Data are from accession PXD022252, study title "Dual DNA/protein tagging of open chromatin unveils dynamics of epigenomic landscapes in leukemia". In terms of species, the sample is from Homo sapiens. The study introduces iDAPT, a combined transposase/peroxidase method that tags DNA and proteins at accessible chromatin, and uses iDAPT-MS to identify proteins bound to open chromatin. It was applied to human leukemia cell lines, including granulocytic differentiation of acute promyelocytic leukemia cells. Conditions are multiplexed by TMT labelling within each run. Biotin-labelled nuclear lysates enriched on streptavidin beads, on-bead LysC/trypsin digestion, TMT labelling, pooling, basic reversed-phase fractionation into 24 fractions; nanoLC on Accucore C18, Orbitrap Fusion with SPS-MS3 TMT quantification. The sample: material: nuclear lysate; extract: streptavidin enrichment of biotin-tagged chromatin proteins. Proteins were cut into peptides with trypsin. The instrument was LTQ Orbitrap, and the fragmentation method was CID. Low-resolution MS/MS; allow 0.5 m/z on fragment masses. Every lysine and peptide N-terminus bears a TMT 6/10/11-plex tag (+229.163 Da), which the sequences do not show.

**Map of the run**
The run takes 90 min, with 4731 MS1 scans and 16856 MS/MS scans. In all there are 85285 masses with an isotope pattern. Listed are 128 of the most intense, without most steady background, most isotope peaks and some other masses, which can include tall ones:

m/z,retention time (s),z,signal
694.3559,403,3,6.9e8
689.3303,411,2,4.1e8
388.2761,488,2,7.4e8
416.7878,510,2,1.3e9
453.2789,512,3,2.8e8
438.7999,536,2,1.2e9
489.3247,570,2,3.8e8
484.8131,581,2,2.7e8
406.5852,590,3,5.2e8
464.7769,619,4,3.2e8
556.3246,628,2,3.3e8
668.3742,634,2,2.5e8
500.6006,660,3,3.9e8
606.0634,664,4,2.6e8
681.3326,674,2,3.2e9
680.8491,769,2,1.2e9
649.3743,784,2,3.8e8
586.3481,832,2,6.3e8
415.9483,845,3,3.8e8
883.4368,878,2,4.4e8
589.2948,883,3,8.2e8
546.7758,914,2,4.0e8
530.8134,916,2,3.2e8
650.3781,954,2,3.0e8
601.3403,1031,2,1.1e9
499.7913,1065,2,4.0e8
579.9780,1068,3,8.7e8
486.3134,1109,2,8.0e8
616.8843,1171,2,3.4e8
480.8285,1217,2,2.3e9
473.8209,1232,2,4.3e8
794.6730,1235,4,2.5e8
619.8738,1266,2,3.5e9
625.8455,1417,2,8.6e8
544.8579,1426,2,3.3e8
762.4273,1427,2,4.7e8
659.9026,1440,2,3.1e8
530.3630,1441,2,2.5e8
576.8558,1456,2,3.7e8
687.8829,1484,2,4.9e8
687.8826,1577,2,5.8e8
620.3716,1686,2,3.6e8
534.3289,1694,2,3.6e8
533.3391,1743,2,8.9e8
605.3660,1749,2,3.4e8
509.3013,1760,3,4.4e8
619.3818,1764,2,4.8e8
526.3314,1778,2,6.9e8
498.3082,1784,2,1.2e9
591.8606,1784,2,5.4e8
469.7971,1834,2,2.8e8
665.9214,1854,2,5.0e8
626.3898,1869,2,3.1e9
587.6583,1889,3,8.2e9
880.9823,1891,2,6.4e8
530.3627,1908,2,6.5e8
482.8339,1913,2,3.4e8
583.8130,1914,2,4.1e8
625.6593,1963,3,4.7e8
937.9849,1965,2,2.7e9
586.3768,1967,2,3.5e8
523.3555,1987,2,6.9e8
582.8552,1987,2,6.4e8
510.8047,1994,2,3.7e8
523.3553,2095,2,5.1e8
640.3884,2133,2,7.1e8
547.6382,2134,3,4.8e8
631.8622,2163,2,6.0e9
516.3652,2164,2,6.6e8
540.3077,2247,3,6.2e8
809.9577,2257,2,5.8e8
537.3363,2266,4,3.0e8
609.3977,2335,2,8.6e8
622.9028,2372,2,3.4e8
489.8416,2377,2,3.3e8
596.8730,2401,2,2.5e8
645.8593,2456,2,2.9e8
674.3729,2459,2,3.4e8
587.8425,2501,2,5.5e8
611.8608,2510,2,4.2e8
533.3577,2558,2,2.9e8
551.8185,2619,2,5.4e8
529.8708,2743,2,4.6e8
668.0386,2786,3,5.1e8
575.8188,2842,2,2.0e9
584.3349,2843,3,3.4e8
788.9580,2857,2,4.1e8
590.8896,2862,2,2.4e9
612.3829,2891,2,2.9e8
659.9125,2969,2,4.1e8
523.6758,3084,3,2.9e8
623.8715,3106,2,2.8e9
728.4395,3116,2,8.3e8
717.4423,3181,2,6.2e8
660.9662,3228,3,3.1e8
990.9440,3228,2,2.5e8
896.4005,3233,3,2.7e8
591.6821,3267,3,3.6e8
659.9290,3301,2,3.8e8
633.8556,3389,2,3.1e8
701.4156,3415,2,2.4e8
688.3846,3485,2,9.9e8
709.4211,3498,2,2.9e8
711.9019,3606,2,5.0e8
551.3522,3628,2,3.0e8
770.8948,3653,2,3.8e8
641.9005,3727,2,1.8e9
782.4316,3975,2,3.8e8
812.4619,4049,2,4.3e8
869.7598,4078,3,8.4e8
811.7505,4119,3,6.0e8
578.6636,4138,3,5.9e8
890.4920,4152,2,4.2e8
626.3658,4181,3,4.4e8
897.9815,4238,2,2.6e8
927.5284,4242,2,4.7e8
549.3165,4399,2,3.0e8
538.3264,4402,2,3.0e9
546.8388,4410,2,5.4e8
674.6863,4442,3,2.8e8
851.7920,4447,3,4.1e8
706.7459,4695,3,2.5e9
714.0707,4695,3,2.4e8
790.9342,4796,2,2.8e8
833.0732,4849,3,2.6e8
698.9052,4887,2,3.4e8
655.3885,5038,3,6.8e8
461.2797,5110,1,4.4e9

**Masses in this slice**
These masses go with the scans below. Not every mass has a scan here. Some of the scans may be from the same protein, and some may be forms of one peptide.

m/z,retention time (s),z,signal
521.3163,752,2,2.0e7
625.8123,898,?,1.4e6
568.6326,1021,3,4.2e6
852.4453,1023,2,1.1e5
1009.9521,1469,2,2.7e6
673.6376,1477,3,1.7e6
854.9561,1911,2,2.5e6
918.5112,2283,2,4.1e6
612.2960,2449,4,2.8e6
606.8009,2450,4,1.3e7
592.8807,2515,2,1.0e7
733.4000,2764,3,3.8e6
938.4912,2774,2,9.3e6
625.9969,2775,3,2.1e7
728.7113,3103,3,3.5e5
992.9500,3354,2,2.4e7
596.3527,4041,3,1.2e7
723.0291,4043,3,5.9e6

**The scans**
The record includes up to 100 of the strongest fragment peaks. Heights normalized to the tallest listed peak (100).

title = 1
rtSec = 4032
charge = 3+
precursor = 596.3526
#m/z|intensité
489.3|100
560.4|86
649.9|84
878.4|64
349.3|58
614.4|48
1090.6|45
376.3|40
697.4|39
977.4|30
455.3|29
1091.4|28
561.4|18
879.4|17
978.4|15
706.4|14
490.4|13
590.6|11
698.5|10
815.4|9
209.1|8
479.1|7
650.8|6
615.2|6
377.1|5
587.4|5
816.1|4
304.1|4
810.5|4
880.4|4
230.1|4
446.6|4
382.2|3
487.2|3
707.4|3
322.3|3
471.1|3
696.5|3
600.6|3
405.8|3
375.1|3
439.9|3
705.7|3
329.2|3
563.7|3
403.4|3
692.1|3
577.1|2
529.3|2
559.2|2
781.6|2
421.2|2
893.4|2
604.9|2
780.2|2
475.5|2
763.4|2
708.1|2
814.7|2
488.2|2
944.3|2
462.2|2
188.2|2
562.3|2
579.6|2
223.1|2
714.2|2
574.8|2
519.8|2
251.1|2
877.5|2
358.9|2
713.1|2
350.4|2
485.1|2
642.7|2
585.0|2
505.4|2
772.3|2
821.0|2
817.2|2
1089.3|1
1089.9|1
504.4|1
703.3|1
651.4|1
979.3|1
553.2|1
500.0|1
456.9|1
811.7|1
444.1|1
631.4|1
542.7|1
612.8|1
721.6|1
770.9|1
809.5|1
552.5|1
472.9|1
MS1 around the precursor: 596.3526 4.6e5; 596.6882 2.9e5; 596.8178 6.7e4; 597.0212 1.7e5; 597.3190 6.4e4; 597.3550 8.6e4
Peptide call: EQYLDVLHALK [99%]
From: TBC1 domain family member 7 (TBC1D7, Q9P0N9)
Identified fragments: 349.3 = y4++; 376.3 = y1; 377.1 = y1 isotope; 405.8 = y5++; 455.3 = y6++; 487.2 = b2; 489.3 = y2; 490.4 = y2 isotope; 560.4 = y3; 561.4 = y3 isotope; 590.6 = prec-H2O+++; 614.4 = b8++; 649.9 = b9++; 697.4 = y4; 698.5 = y4 isotope; 763.4 = b4; 810.5 = y5; 811.7 = y5 isotope; 878.4 = b5; 879.4 = b5 isotope; 977.4 = b6; 978.4 = b6 isotope; 1090.6 = b7; 1091.4 = b7 isotope

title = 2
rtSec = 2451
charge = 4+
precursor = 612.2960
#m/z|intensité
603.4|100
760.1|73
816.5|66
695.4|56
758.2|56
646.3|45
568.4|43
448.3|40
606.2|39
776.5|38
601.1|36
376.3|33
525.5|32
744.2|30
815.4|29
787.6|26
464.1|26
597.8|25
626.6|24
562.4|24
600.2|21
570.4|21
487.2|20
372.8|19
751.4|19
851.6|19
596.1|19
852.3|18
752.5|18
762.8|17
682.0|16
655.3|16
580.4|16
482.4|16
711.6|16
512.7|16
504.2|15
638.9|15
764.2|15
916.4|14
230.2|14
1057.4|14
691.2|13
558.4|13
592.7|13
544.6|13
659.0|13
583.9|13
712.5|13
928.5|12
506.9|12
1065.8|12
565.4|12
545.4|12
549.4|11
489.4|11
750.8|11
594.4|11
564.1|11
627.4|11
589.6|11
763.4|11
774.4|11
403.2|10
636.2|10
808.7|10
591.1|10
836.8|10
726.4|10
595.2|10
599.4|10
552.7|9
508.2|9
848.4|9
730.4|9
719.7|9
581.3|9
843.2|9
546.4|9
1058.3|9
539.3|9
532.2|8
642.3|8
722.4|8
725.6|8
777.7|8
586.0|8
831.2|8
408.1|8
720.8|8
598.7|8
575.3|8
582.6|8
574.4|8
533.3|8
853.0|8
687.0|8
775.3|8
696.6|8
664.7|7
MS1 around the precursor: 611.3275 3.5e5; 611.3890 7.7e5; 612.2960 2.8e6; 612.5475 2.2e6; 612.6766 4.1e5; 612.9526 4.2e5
Peptide call: EQQEAIEHIDEVQNEIDR, carrying a sodium ion in place of a proton (+21.982 Da) at an undetermined site [90%]
From: Protein SET (SET, Q01105) (or a close relative)
Identified fragments: 403.2 = y3; 487.2 = b2; 532.2 = y4; 568.4 = y14+++; 570.4 = y9++; 597.8 = b8++; 646.3 = y5; 695.4 = y11++; 744.2 = b4; 760.1 = y12++; 774.4 = y6; 787.6 = b11++; 815.4 = b5; 816.5 = y13++; 836.8 = b12++; 916.4 = y15++; 928.5 = b6; 1057.4 = b7; 1058.3 = b7 isotope

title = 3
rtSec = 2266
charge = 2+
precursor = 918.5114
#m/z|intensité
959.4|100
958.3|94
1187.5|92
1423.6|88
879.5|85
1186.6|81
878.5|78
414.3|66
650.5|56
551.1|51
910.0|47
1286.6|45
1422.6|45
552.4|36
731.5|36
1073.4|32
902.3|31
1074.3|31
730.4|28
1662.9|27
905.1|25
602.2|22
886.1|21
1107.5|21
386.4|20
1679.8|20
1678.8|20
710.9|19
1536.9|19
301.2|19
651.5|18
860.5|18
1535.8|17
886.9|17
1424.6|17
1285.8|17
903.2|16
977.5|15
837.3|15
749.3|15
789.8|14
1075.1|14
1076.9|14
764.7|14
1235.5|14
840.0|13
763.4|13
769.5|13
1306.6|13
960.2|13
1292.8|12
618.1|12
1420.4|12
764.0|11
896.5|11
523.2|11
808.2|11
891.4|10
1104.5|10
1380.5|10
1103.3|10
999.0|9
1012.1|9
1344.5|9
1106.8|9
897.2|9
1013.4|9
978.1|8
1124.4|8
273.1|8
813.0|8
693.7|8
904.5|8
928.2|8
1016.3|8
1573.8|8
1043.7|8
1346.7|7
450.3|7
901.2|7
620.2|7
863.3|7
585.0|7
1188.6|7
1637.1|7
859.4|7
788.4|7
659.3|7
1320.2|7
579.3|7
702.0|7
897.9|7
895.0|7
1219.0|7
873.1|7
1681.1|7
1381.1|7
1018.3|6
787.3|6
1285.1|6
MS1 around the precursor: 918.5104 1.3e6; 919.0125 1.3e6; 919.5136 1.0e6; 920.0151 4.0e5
Peptide call: AIHVLDVEQGQLER [99%]
From: WD repeat-containing protein 55 (WDR55, Q9H6Y2)
Identified fragments: 273.1 = a1; 301.2 = b1; 386.4 = a2; 414.3 = b2; 523.2 = a3; 551.1 = b3; 602.2 = y5; 650.5 = b4; 651.5 = b4 isotope; 730.4 = y6; 763.4 = b5; 859.4 = y7; 860.5 = b6-H2O; 878.5 = b6; 958.3 = y8; 959.4 = b7-H2O; 977.5 = b7; 1073.4 = y9; 1186.6 = y10; 1285.8 = y11; 1422.6 = y12; 1535.8 = y13; 1536.9 = y13 isotope

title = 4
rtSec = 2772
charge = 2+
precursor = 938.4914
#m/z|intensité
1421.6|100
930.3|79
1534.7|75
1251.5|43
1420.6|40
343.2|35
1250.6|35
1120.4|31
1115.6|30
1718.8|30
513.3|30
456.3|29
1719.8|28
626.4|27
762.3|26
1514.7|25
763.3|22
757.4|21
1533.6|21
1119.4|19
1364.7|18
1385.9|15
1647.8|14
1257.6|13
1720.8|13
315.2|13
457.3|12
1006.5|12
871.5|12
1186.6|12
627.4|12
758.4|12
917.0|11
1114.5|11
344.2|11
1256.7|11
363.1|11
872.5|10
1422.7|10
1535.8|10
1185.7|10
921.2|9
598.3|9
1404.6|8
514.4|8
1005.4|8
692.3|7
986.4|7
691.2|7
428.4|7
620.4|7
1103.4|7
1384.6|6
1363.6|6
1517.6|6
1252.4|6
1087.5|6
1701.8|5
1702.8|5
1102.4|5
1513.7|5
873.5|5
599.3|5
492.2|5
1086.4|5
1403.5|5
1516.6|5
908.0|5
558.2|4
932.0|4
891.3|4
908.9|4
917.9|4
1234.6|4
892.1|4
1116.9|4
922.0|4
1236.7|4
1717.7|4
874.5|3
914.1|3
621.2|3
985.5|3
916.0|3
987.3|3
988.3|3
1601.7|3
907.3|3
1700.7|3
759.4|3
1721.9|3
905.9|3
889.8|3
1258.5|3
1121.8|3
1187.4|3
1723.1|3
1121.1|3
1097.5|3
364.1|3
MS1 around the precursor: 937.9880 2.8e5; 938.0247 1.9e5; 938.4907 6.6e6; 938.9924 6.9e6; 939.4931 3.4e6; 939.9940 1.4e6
Peptide call: LIGLMNNEAAQESTR [99%]
From: Serine/threonine-protein kinase VRK2 (VRK2, Q86Y07)
Identified fragments: 315.2 = a1; 343.2 = b1; 363.1 = y3; 364.1 = y3 isotope; 428.4 = a2; 456.3 = b2; 492.2 = y4; 513.3 = b3; 514.4 = b3 isotope; 598.3 = a4; 620.4 = y5; 621.2 = y5 isotope; 626.4 = b4; 627.4 = b4 isotope; 691.2 = y6; 757.4 = b5; 758.4 = b5 isotope; 762.3 = y7; 871.5 = b6; 891.3 = y8; 930.3 = prec-NH3++; 985.5 = b7; 1005.4 = y9; 1097.5 = b8-NH3; 1102.4 = y10-NH3; 1114.5 = b8; 1119.4 = y10; 1185.7 = b9; 1250.6 = y11; 1256.7 = b10; 1363.6 = y12; 1384.6 = b11; 1403.5 = y13-NH3; 1420.6 = y13; 1513.7 = b12; 1516.6 = y14-NH3; 1533.6 = y14; 1701.8 = b14; 1702.8 = b14 isotope

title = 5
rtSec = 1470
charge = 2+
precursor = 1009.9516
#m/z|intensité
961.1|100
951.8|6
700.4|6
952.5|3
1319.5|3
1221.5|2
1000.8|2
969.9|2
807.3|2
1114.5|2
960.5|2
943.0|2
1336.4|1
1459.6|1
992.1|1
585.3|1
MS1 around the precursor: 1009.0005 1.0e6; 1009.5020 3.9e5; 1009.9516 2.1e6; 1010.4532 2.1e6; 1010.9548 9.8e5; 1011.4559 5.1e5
Peptide call: LLEDSEES(ph)SEETVSR [45%]; LLEDS(ph)EESSEETVSR [35%]; LLEDSEESS(ph)EETVSR [5%]
The peaks do not settle the modification site.
From: Pre-mRNA-splicing factor ATP-dependent RNA helicase DHX16 (DHX16, O60231)
Identified fragments (first sequence): 585.3 = b3; 700.4 = b4; 961.1 = prec-H3PO4++; 1000.8 = prec-H2O++; 1114.5 = b8-H3PO4; 1221.5 = y11-H3PO4; 1319.5 = y11; 1336.4 = y12-H3PO4; 1459.6 = b11-H3PO4

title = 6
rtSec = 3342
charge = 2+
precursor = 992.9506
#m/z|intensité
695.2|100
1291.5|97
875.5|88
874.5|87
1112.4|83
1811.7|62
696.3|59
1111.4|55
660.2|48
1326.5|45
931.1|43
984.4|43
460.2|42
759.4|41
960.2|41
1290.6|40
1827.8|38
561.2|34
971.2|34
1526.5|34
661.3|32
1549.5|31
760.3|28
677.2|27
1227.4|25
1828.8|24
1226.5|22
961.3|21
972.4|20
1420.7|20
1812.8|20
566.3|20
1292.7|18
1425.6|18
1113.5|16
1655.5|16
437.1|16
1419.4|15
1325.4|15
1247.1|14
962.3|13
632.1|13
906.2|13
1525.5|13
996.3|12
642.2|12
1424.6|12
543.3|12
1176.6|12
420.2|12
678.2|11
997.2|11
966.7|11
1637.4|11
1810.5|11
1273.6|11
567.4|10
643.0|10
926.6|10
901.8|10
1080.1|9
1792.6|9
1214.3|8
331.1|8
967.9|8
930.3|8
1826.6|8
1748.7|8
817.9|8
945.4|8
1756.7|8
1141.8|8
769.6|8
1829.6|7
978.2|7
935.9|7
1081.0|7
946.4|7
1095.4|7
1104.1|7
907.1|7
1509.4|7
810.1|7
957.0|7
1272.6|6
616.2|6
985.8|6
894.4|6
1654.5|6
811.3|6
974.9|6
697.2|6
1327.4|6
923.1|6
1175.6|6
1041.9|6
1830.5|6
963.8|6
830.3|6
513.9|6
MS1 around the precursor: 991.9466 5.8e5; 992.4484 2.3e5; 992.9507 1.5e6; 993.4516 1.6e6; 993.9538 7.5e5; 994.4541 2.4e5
Peptide call: TETVVDDWDEEFDR [99%]
From: Ubiquitin carboxyl-terminal hydrolase 36 (USP36, Q9P275)
Identified fragments: 331.1 = b1; 437.1 = y3; 460.2 = b2; 543.3 = b3-H2O; 561.2 = b3; 566.3 = y4; 660.2 = b4; 677.2 = y5-H2O; 695.2 = y5; 696.3 = y5 isotope; 759.4 = b5; 874.5 = b6; 978.2 = y7-H2O; 996.3 = y7; 1111.4 = y8; 1175.6 = b8; 1226.5 = y9; 1272.6 = b9-H2O; 1290.6 = b9; 1325.4 = y10; 1424.6 = y11; 1525.5 = y12; 1654.5 = y13

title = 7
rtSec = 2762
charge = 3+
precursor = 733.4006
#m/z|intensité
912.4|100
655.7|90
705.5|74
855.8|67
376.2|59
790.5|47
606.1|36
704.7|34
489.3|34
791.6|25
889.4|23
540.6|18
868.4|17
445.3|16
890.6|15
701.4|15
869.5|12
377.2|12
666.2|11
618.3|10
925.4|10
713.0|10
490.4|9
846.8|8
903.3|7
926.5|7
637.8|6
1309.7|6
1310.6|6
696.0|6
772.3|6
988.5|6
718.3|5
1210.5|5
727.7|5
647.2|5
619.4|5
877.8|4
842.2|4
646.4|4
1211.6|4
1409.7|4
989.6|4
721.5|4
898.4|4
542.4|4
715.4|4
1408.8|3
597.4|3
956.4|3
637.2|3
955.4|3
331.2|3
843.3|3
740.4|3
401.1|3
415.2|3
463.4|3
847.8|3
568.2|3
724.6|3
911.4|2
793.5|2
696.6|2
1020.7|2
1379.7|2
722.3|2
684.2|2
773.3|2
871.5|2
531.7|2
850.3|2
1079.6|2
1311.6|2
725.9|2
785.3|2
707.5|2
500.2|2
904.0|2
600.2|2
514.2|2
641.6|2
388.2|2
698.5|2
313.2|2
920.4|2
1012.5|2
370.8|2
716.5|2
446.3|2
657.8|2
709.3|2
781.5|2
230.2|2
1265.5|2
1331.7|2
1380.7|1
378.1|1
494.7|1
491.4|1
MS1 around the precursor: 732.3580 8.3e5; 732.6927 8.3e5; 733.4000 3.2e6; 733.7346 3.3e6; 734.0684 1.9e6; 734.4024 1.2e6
Peptide call: TGGPPTQGPGMVVGDELK [99%]
From: Protein transport protein Sec23B (SEC23B, Q15437)
Identified fragments: 331.2 = b1; 376.2 = y1; 377.2 = y1 isotope; 388.2 = b2; 445.3 = b3 or y6++; 489.3 = y2; 490.4 = y2 isotope; 540.6 = b10++; 542.4 = b4; 606.1 = b11++; 618.3 = y3; 619.4 = y3 isotope; 646.4 = b12-H2O++; 655.7 = b12++; 666.2 = y11++; 704.7 = b13++; 715.4 = y4-H2O; 716.5 = y4-H2O isotope; 740.4 = b6; 790.5 = y5; 791.6 = y5 isotope; 846.8 = b16-H2O++ or b16-NH3++; 850.3 = b7-H2O; 855.8 = b16++; 868.4 = b7 or y15-H2O++; 871.5 = y6-H2O; 889.4 = y6; 890.6 = y6 isotope; 912.4 = b17++; 925.4 = b8; 926.5 = b8 isotope; 988.5 = y7; 989.6 = y7 isotope; 1210.5 = b11; 1211.6 = b11 isotope; 1309.7 = b12; 1310.6 = b12 isotope; 1408.8 = b13

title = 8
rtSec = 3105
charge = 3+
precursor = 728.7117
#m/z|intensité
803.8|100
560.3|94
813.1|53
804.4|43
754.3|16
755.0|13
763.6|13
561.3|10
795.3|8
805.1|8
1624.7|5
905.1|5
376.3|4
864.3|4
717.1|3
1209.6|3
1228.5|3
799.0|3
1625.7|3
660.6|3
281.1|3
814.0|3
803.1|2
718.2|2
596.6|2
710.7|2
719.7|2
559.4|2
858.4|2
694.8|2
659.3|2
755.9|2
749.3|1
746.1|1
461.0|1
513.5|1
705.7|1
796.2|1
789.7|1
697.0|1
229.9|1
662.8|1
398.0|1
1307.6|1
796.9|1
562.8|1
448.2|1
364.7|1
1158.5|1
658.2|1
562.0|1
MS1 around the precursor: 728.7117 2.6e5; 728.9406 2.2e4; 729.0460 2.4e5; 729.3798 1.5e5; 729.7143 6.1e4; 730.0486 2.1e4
Peptide call: AFN(deam)SVDPTFDNSVPSK [95%]
From: DnaJ homolog subfamily C member 2 (DNAJC2, Q99543)
Identified fragments: 376.3 = y1; 448.2 = b2; 560.3 = y3; 561.3 = y3 isotope; 660.6 = y10++; 710.7 = b11-H2O++; 754.3 = b12-H2O++; 763.6 = b12++; 803.8 = b13-H2O++; 813.1 = b13++; 864.3 = b6; 905.1 = b15++; 1209.6 = b9; 1624.7 = b13; 1625.7 = b13 isotope

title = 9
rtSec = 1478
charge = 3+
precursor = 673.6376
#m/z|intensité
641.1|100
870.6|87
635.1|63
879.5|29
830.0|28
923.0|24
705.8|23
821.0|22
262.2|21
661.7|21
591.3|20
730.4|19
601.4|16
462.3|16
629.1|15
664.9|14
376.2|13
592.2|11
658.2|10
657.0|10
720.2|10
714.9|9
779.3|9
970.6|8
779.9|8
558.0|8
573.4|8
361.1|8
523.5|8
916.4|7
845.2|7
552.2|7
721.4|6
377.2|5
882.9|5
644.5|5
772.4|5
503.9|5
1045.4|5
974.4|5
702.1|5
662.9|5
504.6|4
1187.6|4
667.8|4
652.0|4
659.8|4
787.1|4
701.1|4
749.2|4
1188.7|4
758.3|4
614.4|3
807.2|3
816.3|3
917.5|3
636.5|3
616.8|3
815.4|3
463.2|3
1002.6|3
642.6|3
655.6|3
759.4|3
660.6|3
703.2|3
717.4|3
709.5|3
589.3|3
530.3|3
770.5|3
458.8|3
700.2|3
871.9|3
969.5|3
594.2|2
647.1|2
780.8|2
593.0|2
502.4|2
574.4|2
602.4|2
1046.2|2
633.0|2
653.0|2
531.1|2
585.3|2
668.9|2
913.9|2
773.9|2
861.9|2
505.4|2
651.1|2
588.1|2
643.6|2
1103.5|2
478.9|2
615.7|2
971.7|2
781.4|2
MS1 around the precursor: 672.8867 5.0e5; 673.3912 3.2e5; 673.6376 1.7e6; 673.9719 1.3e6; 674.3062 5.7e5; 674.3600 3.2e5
Peptide call: LLEDSEES(ph)SEETVSR [90%]; LLEDSEESS(ph)EETVSR [10%]
The peaks do not settle the modification site.
From: Pre-mRNA-splicing factor ATP-dependent RNA helicase DHX16 (DHX16, O60231)
Identified fragments (first sequence): 262.2 = y2; 361.1 = y3; 462.3 = y4; 463.2 = y4 isotope; 558.0 = b8-H3PO4++; 585.3 = b3; 591.3 = y5; 601.4 = b9-H3PO4++; 641.1 = prec-H3PO4+++; 705.8 = b10-H2O++; 714.9 = b10++; 720.2 = y6; 730.4 = b11-H3PO4++; 779.3 = b11++; 821.0 = b12-H2O++; 830.0 = b12++ or y14-H2O++; 870.6 = b13-H2O++; 879.5 = b13++; 916.4 = b6; 917.5 = b6 isotope; 923.0 = b14++; 974.4 = y8; 1045.4 = b7; 1103.5 = y9

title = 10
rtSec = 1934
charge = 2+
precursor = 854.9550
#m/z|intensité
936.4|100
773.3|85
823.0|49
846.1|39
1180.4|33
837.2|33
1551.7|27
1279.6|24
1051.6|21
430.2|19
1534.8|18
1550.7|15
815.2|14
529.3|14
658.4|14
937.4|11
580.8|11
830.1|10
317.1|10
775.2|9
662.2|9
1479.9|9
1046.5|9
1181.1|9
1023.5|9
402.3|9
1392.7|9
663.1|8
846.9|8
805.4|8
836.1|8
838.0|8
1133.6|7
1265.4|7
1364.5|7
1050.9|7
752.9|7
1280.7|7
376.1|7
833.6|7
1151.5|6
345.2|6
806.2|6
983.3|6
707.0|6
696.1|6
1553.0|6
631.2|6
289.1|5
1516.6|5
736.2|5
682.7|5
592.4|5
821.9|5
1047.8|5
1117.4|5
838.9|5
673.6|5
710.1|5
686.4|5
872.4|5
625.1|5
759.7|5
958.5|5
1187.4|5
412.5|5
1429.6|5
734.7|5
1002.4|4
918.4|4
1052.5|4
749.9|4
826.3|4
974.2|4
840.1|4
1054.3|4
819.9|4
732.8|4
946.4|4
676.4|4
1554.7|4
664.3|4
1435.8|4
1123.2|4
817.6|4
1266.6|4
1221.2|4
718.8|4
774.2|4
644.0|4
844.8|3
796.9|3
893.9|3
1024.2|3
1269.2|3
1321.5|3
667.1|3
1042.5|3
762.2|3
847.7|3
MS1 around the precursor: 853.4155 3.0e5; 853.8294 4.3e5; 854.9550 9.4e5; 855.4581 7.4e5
Peptide call: SLVEDYSQNVAVR [99%]
From: DNA mismatch repair protein Msh6 (MSH6, P52701)
Identified fragments: 289.1 = a1; 317.1 = b1; 345.2 = y3; 402.3 = a2; 430.2 = b2; 529.3 = b3; 658.4 = b4; 686.4 = y6; 773.3 = y7 or b5; 846.1 = prec-H2O++; 936.4 = y8; 937.4 = y8 isotope; 1023.5 = b7; 1051.6 = y9; 1052.5 = y9 isotope; 1151.5 = b8; 1180.4 = y10; 1279.6 = y11; 1280.7 = y11 isotope; 1392.7 = y12; 1435.8 = b11; 1516.6 = b12-H2O; 1534.8 = b12

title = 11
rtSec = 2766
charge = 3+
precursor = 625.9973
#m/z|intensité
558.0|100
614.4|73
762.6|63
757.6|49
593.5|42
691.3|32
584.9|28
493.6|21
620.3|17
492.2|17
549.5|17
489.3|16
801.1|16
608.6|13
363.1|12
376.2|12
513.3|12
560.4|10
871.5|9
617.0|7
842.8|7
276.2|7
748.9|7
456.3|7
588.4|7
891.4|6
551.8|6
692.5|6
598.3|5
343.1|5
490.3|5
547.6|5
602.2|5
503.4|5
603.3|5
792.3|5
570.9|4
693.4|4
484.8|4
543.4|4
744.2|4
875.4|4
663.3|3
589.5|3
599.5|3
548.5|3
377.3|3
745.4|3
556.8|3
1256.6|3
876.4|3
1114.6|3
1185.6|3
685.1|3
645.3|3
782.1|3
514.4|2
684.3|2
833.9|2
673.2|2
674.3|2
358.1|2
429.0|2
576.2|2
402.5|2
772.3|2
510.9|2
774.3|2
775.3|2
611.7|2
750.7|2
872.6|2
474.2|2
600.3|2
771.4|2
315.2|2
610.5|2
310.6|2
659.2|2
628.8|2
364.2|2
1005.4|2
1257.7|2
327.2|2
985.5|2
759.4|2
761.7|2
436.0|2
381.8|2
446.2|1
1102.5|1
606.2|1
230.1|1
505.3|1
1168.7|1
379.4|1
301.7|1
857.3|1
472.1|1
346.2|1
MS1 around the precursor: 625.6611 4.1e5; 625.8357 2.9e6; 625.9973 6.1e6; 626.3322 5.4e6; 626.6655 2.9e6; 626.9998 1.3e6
Same neutral mass as scan 4, in a different charge state and at about the same time. Recurring here: scan 4's b9, b10, y3, y4, y5, y6, y8 and y9.
Peptide call: LIGLMNNEAAQESTR [99%]
From: Serine/threonine-protein kinase VRK2 (VRK2, Q86Y07)
Identified fragments: 276.2 = y2; 363.1 = y3; 364.2 = y3 isotope; 456.3 = b2; 492.2 = y4; 493.6 = b7++; 503.4 = y9++; 513.3 = b3; 514.4 = b3 isotope; 558.0 = b8++; 560.4 = y10++; 593.5 = b9++; 602.2 = y5-H2O; 620.3 = y5; 691.3 = y6; 692.5 = y6 isotope; 757.6 = b12++ or b5; 801.1 = b13++; 871.5 = b6; 872.6 = b6 isotope; 891.4 = y8; 1005.4 = y9; 1114.6 = b8; 1185.6 = b9; 1256.6 = b10; 1257.7 = b10 isotope

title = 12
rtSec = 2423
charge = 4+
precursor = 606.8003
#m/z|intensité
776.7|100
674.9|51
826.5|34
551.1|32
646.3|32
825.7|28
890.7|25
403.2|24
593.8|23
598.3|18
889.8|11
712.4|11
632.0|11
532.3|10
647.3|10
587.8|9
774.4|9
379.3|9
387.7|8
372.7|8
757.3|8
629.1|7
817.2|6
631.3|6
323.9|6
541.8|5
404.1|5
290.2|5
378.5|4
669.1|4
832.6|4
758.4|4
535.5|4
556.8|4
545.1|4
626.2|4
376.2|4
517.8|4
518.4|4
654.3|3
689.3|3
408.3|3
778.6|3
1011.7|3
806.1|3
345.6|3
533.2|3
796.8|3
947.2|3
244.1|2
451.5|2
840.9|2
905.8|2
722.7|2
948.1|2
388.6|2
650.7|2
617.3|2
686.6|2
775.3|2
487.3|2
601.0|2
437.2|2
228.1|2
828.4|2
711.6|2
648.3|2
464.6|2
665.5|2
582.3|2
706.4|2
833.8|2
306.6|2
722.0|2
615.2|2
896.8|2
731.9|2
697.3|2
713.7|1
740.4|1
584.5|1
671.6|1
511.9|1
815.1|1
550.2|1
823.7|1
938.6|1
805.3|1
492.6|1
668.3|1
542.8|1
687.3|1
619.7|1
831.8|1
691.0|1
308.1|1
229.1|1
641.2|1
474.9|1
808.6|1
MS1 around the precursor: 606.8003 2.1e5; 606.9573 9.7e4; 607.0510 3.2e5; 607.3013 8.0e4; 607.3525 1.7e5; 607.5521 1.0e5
Against scan 2, this peptide measures about 21.98 Da lighter. Shared peaks include scan 2's y3, y4, y5 and y6. Shifted by that mass, divided by the ion's charge: scan 2's b11++ to 776.7, b12++ to 825.7.
Peptide call: EQQEAIEHIDEVQNEIDR [99%]
From: Protein SET (SET, Q01105) (or a close relative)
Identified fragments: 290.2 = y2; 403.2 = y3; 404.1 = y3 isotope; 532.3 = y4; 533.2 = y4 isotope; 646.3 = y5; 647.3 = y5 isotope; 774.4 = y6; 775.3 = y6 isotope; 776.7 = b11++; 825.7 = b12++; 840.9 = y14++; 889.8 = b13++; 1011.7 = b15++

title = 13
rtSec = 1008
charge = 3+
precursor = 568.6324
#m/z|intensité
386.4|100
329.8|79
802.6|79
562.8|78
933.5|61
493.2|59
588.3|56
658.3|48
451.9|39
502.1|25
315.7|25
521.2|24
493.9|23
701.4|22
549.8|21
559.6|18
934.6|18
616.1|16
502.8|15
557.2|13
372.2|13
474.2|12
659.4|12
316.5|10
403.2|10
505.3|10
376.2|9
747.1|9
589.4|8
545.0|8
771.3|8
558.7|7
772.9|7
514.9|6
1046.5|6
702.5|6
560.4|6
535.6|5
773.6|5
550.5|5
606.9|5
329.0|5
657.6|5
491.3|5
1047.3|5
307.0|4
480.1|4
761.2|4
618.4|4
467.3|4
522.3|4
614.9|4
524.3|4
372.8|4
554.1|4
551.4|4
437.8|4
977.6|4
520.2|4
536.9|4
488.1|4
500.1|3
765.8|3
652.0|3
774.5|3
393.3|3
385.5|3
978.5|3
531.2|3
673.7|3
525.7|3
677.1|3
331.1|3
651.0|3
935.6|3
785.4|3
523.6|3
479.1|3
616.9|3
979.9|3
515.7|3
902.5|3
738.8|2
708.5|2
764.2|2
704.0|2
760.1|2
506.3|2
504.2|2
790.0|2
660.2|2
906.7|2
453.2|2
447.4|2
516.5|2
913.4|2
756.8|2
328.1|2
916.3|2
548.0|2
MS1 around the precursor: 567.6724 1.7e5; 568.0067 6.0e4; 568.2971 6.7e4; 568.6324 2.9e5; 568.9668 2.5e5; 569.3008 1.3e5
Peptide call: YQHLMTINANNR [99%]
From: SWI/SNF-related matrix-associated actin-dependent regulator of chromatin subfamily A containing DEAD/H box 1 (SMARCAD1, Q9H4L7)
Identified fragments: 329.8 = b3++; 386.4 = b4++; 393.3 = b1; 403.2 = y3; 451.9 = b5++; 474.2 = y4; 493.2 = a2; 502.1 = b6++; 521.2 = b2; 522.3 = b2 isotope; 549.8 = b7-H2O++; 562.8 = prec-H2O+++; 588.3 = y5; 589.4 = y5 isotope; 616.1 = b8++; 658.3 = b3; 659.4 = b3 isotope; 701.4 = y6; 702.5 = y6 isotope; 802.6 = y7; 902.5 = b5; 933.5 = y8; 934.6 = y8 isotope; 1046.5 = y9; 1047.3 = y9 isotope

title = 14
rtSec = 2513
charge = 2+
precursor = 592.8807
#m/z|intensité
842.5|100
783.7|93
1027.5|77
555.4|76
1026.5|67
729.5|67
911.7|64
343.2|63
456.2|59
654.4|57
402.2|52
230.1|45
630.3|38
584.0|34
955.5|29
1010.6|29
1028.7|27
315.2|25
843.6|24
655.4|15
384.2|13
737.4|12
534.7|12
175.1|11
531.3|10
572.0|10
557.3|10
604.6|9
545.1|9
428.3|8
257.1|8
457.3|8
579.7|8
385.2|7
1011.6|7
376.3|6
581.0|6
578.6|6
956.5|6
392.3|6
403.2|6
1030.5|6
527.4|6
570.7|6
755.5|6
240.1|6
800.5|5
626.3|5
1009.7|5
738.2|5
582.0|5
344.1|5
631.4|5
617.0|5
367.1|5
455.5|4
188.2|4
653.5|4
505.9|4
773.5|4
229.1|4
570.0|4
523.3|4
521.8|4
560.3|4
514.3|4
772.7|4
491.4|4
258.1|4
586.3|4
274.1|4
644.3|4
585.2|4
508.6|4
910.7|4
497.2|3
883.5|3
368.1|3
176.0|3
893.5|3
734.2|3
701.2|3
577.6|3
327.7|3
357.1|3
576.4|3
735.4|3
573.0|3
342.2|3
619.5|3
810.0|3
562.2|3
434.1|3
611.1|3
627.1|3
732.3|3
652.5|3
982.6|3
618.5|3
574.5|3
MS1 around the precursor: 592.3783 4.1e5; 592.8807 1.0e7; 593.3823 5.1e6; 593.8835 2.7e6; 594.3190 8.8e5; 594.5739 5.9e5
Peptide call: LLVVEQVR [99%]
From: Leucine-rich repeat-containing protein 47 (LRRC47, Q8N1G4)
Identified fragments: 175.1 = y1; 274.1 = y2; 315.2 = a1; 343.2 = b1; 384.2 = y3-H2O; 402.2 = y3; 403.2 = y3 isotope; 428.3 = a2; 456.2 = b2; 457.3 = b2 isotope; 527.4 = a3; 531.3 = y4; 555.4 = b3; 584.0 = prec-H2O++; 630.3 = y5; 631.4 = y5 isotope; 654.4 = b4; 655.4 = b4 isotope; 729.5 = y6; 842.5 = y7; 843.6 = y7 isotope; 893.5 = b6-H2O; 1010.6 = b7; 1011.6 = b7 isotope

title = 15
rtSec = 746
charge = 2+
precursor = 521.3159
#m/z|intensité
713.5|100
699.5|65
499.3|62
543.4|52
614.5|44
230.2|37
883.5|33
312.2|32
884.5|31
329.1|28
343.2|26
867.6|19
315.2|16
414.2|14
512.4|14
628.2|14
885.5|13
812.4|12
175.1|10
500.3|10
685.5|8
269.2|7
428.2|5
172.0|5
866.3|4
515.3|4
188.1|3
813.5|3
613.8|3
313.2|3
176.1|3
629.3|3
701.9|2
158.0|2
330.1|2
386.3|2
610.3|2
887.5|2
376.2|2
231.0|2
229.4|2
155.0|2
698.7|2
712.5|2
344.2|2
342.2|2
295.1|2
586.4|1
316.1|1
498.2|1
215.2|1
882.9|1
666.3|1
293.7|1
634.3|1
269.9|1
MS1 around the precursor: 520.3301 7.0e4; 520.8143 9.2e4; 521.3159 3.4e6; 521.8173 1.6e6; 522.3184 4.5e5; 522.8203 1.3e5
Peptide call: IAEAVPGR [99%]
From: DnaJ homolog subfamily C member 2 (DNAJC2, Q99543)
Identified fragments: 158.0 = y1-NH3; 175.1 = y1; 312.2 = y3-NH3; 315.2 = a1; 329.1 = y3; 343.2 = b1; 386.3 = a2; 414.2 = b2; 428.2 = y4; 499.3 = y5; 500.3 = y5 isotope; 512.4 = prec-H2O++; 515.3 = a3; 543.4 = b3; 610.3 = y6-H2O; 614.5 = b4; 628.2 = y6; 629.3 = y6 isotope; 685.5 = a5; 699.5 = y7; 713.5 = b5; 867.6 = b7

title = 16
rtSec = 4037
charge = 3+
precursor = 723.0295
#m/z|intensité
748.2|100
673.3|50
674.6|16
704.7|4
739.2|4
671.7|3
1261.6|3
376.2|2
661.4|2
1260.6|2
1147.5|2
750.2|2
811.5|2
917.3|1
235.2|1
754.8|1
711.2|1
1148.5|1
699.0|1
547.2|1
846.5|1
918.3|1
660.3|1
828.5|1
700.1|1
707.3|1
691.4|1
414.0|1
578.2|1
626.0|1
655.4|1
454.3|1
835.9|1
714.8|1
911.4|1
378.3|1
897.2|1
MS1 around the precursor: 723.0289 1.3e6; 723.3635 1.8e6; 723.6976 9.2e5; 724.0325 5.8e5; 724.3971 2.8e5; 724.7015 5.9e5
Peptide call: GSAIDPHLDDAWLWGER [99%]
From: Alpha-ketoglutarate-dependent dioxygenase alkB homolog 4 (ALKBH4, Q9NXW9)
Identified fragments: 673.3 = b5; 748.2 = y12++; 1147.5 = y9; 1148.5 = y9 isotope; 1260.6 = y10

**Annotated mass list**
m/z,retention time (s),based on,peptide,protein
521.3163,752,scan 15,IAEAVPGR,DNAJC2
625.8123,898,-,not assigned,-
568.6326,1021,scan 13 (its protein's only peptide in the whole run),YQHLMTINANNR,SMARCAD1 (rests on one peptide)
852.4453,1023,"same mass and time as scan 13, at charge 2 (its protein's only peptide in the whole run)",YQHLMTINANNR,SMARCAD1 (rests on one peptide)
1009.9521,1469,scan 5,LLEDSEES(ph)SEETVSR (site uncertain),DHX16
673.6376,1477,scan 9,LLEDSEES(ph)SEETVSR (site uncertain),DHX16
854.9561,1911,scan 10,SLVEDYSQNVAVR,MSH6
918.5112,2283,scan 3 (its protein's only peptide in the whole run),AIHVLDVEQGQLER,WDR55 (rests on one peptide)
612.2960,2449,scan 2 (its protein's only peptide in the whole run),"EQQEAIEHIDEVQNEIDR and a sodium ion in place of a proton (+21.982 Da), position not fixed by the fragments",SET (or a close relative) (rests on one peptide)
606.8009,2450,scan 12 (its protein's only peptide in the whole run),EQQEAIEHIDEVQNEIDR,SET (or a close relative) (rests on one peptide)
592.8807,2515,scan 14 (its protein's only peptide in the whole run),LLVVEQVR,LRRC47 (rests on one peptide)
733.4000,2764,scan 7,TGGPPTQGPGMVVGDELK,SEC23B
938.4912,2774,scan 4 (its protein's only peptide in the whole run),LIGLMNNEAAQESTR,VRK2 (rests on one peptide)
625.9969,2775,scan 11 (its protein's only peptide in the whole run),LIGLMNNEAAQESTR,VRK2 (rests on one peptide)
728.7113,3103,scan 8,AFN(deam)SVDPTFDNSVPSK,DNAJC2
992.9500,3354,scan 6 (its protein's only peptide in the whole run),TETVVDDWDEEFDR,USP36 (rests on one peptide)
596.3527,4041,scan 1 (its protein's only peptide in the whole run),EQYLDVLHALK,TBC1D7 (rests on one peptide)
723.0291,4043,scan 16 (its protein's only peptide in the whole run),GSAIDPHLDDAWLWGER,ALKBH4 (rests on one peptide)

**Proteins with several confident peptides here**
- Scans 8 and 15: 2 peptides of DnaJ homolog subfamily C member 2 (DNAJC2, Q99543). These scans cover residues 156-171 and 580-587 of its 621 residues.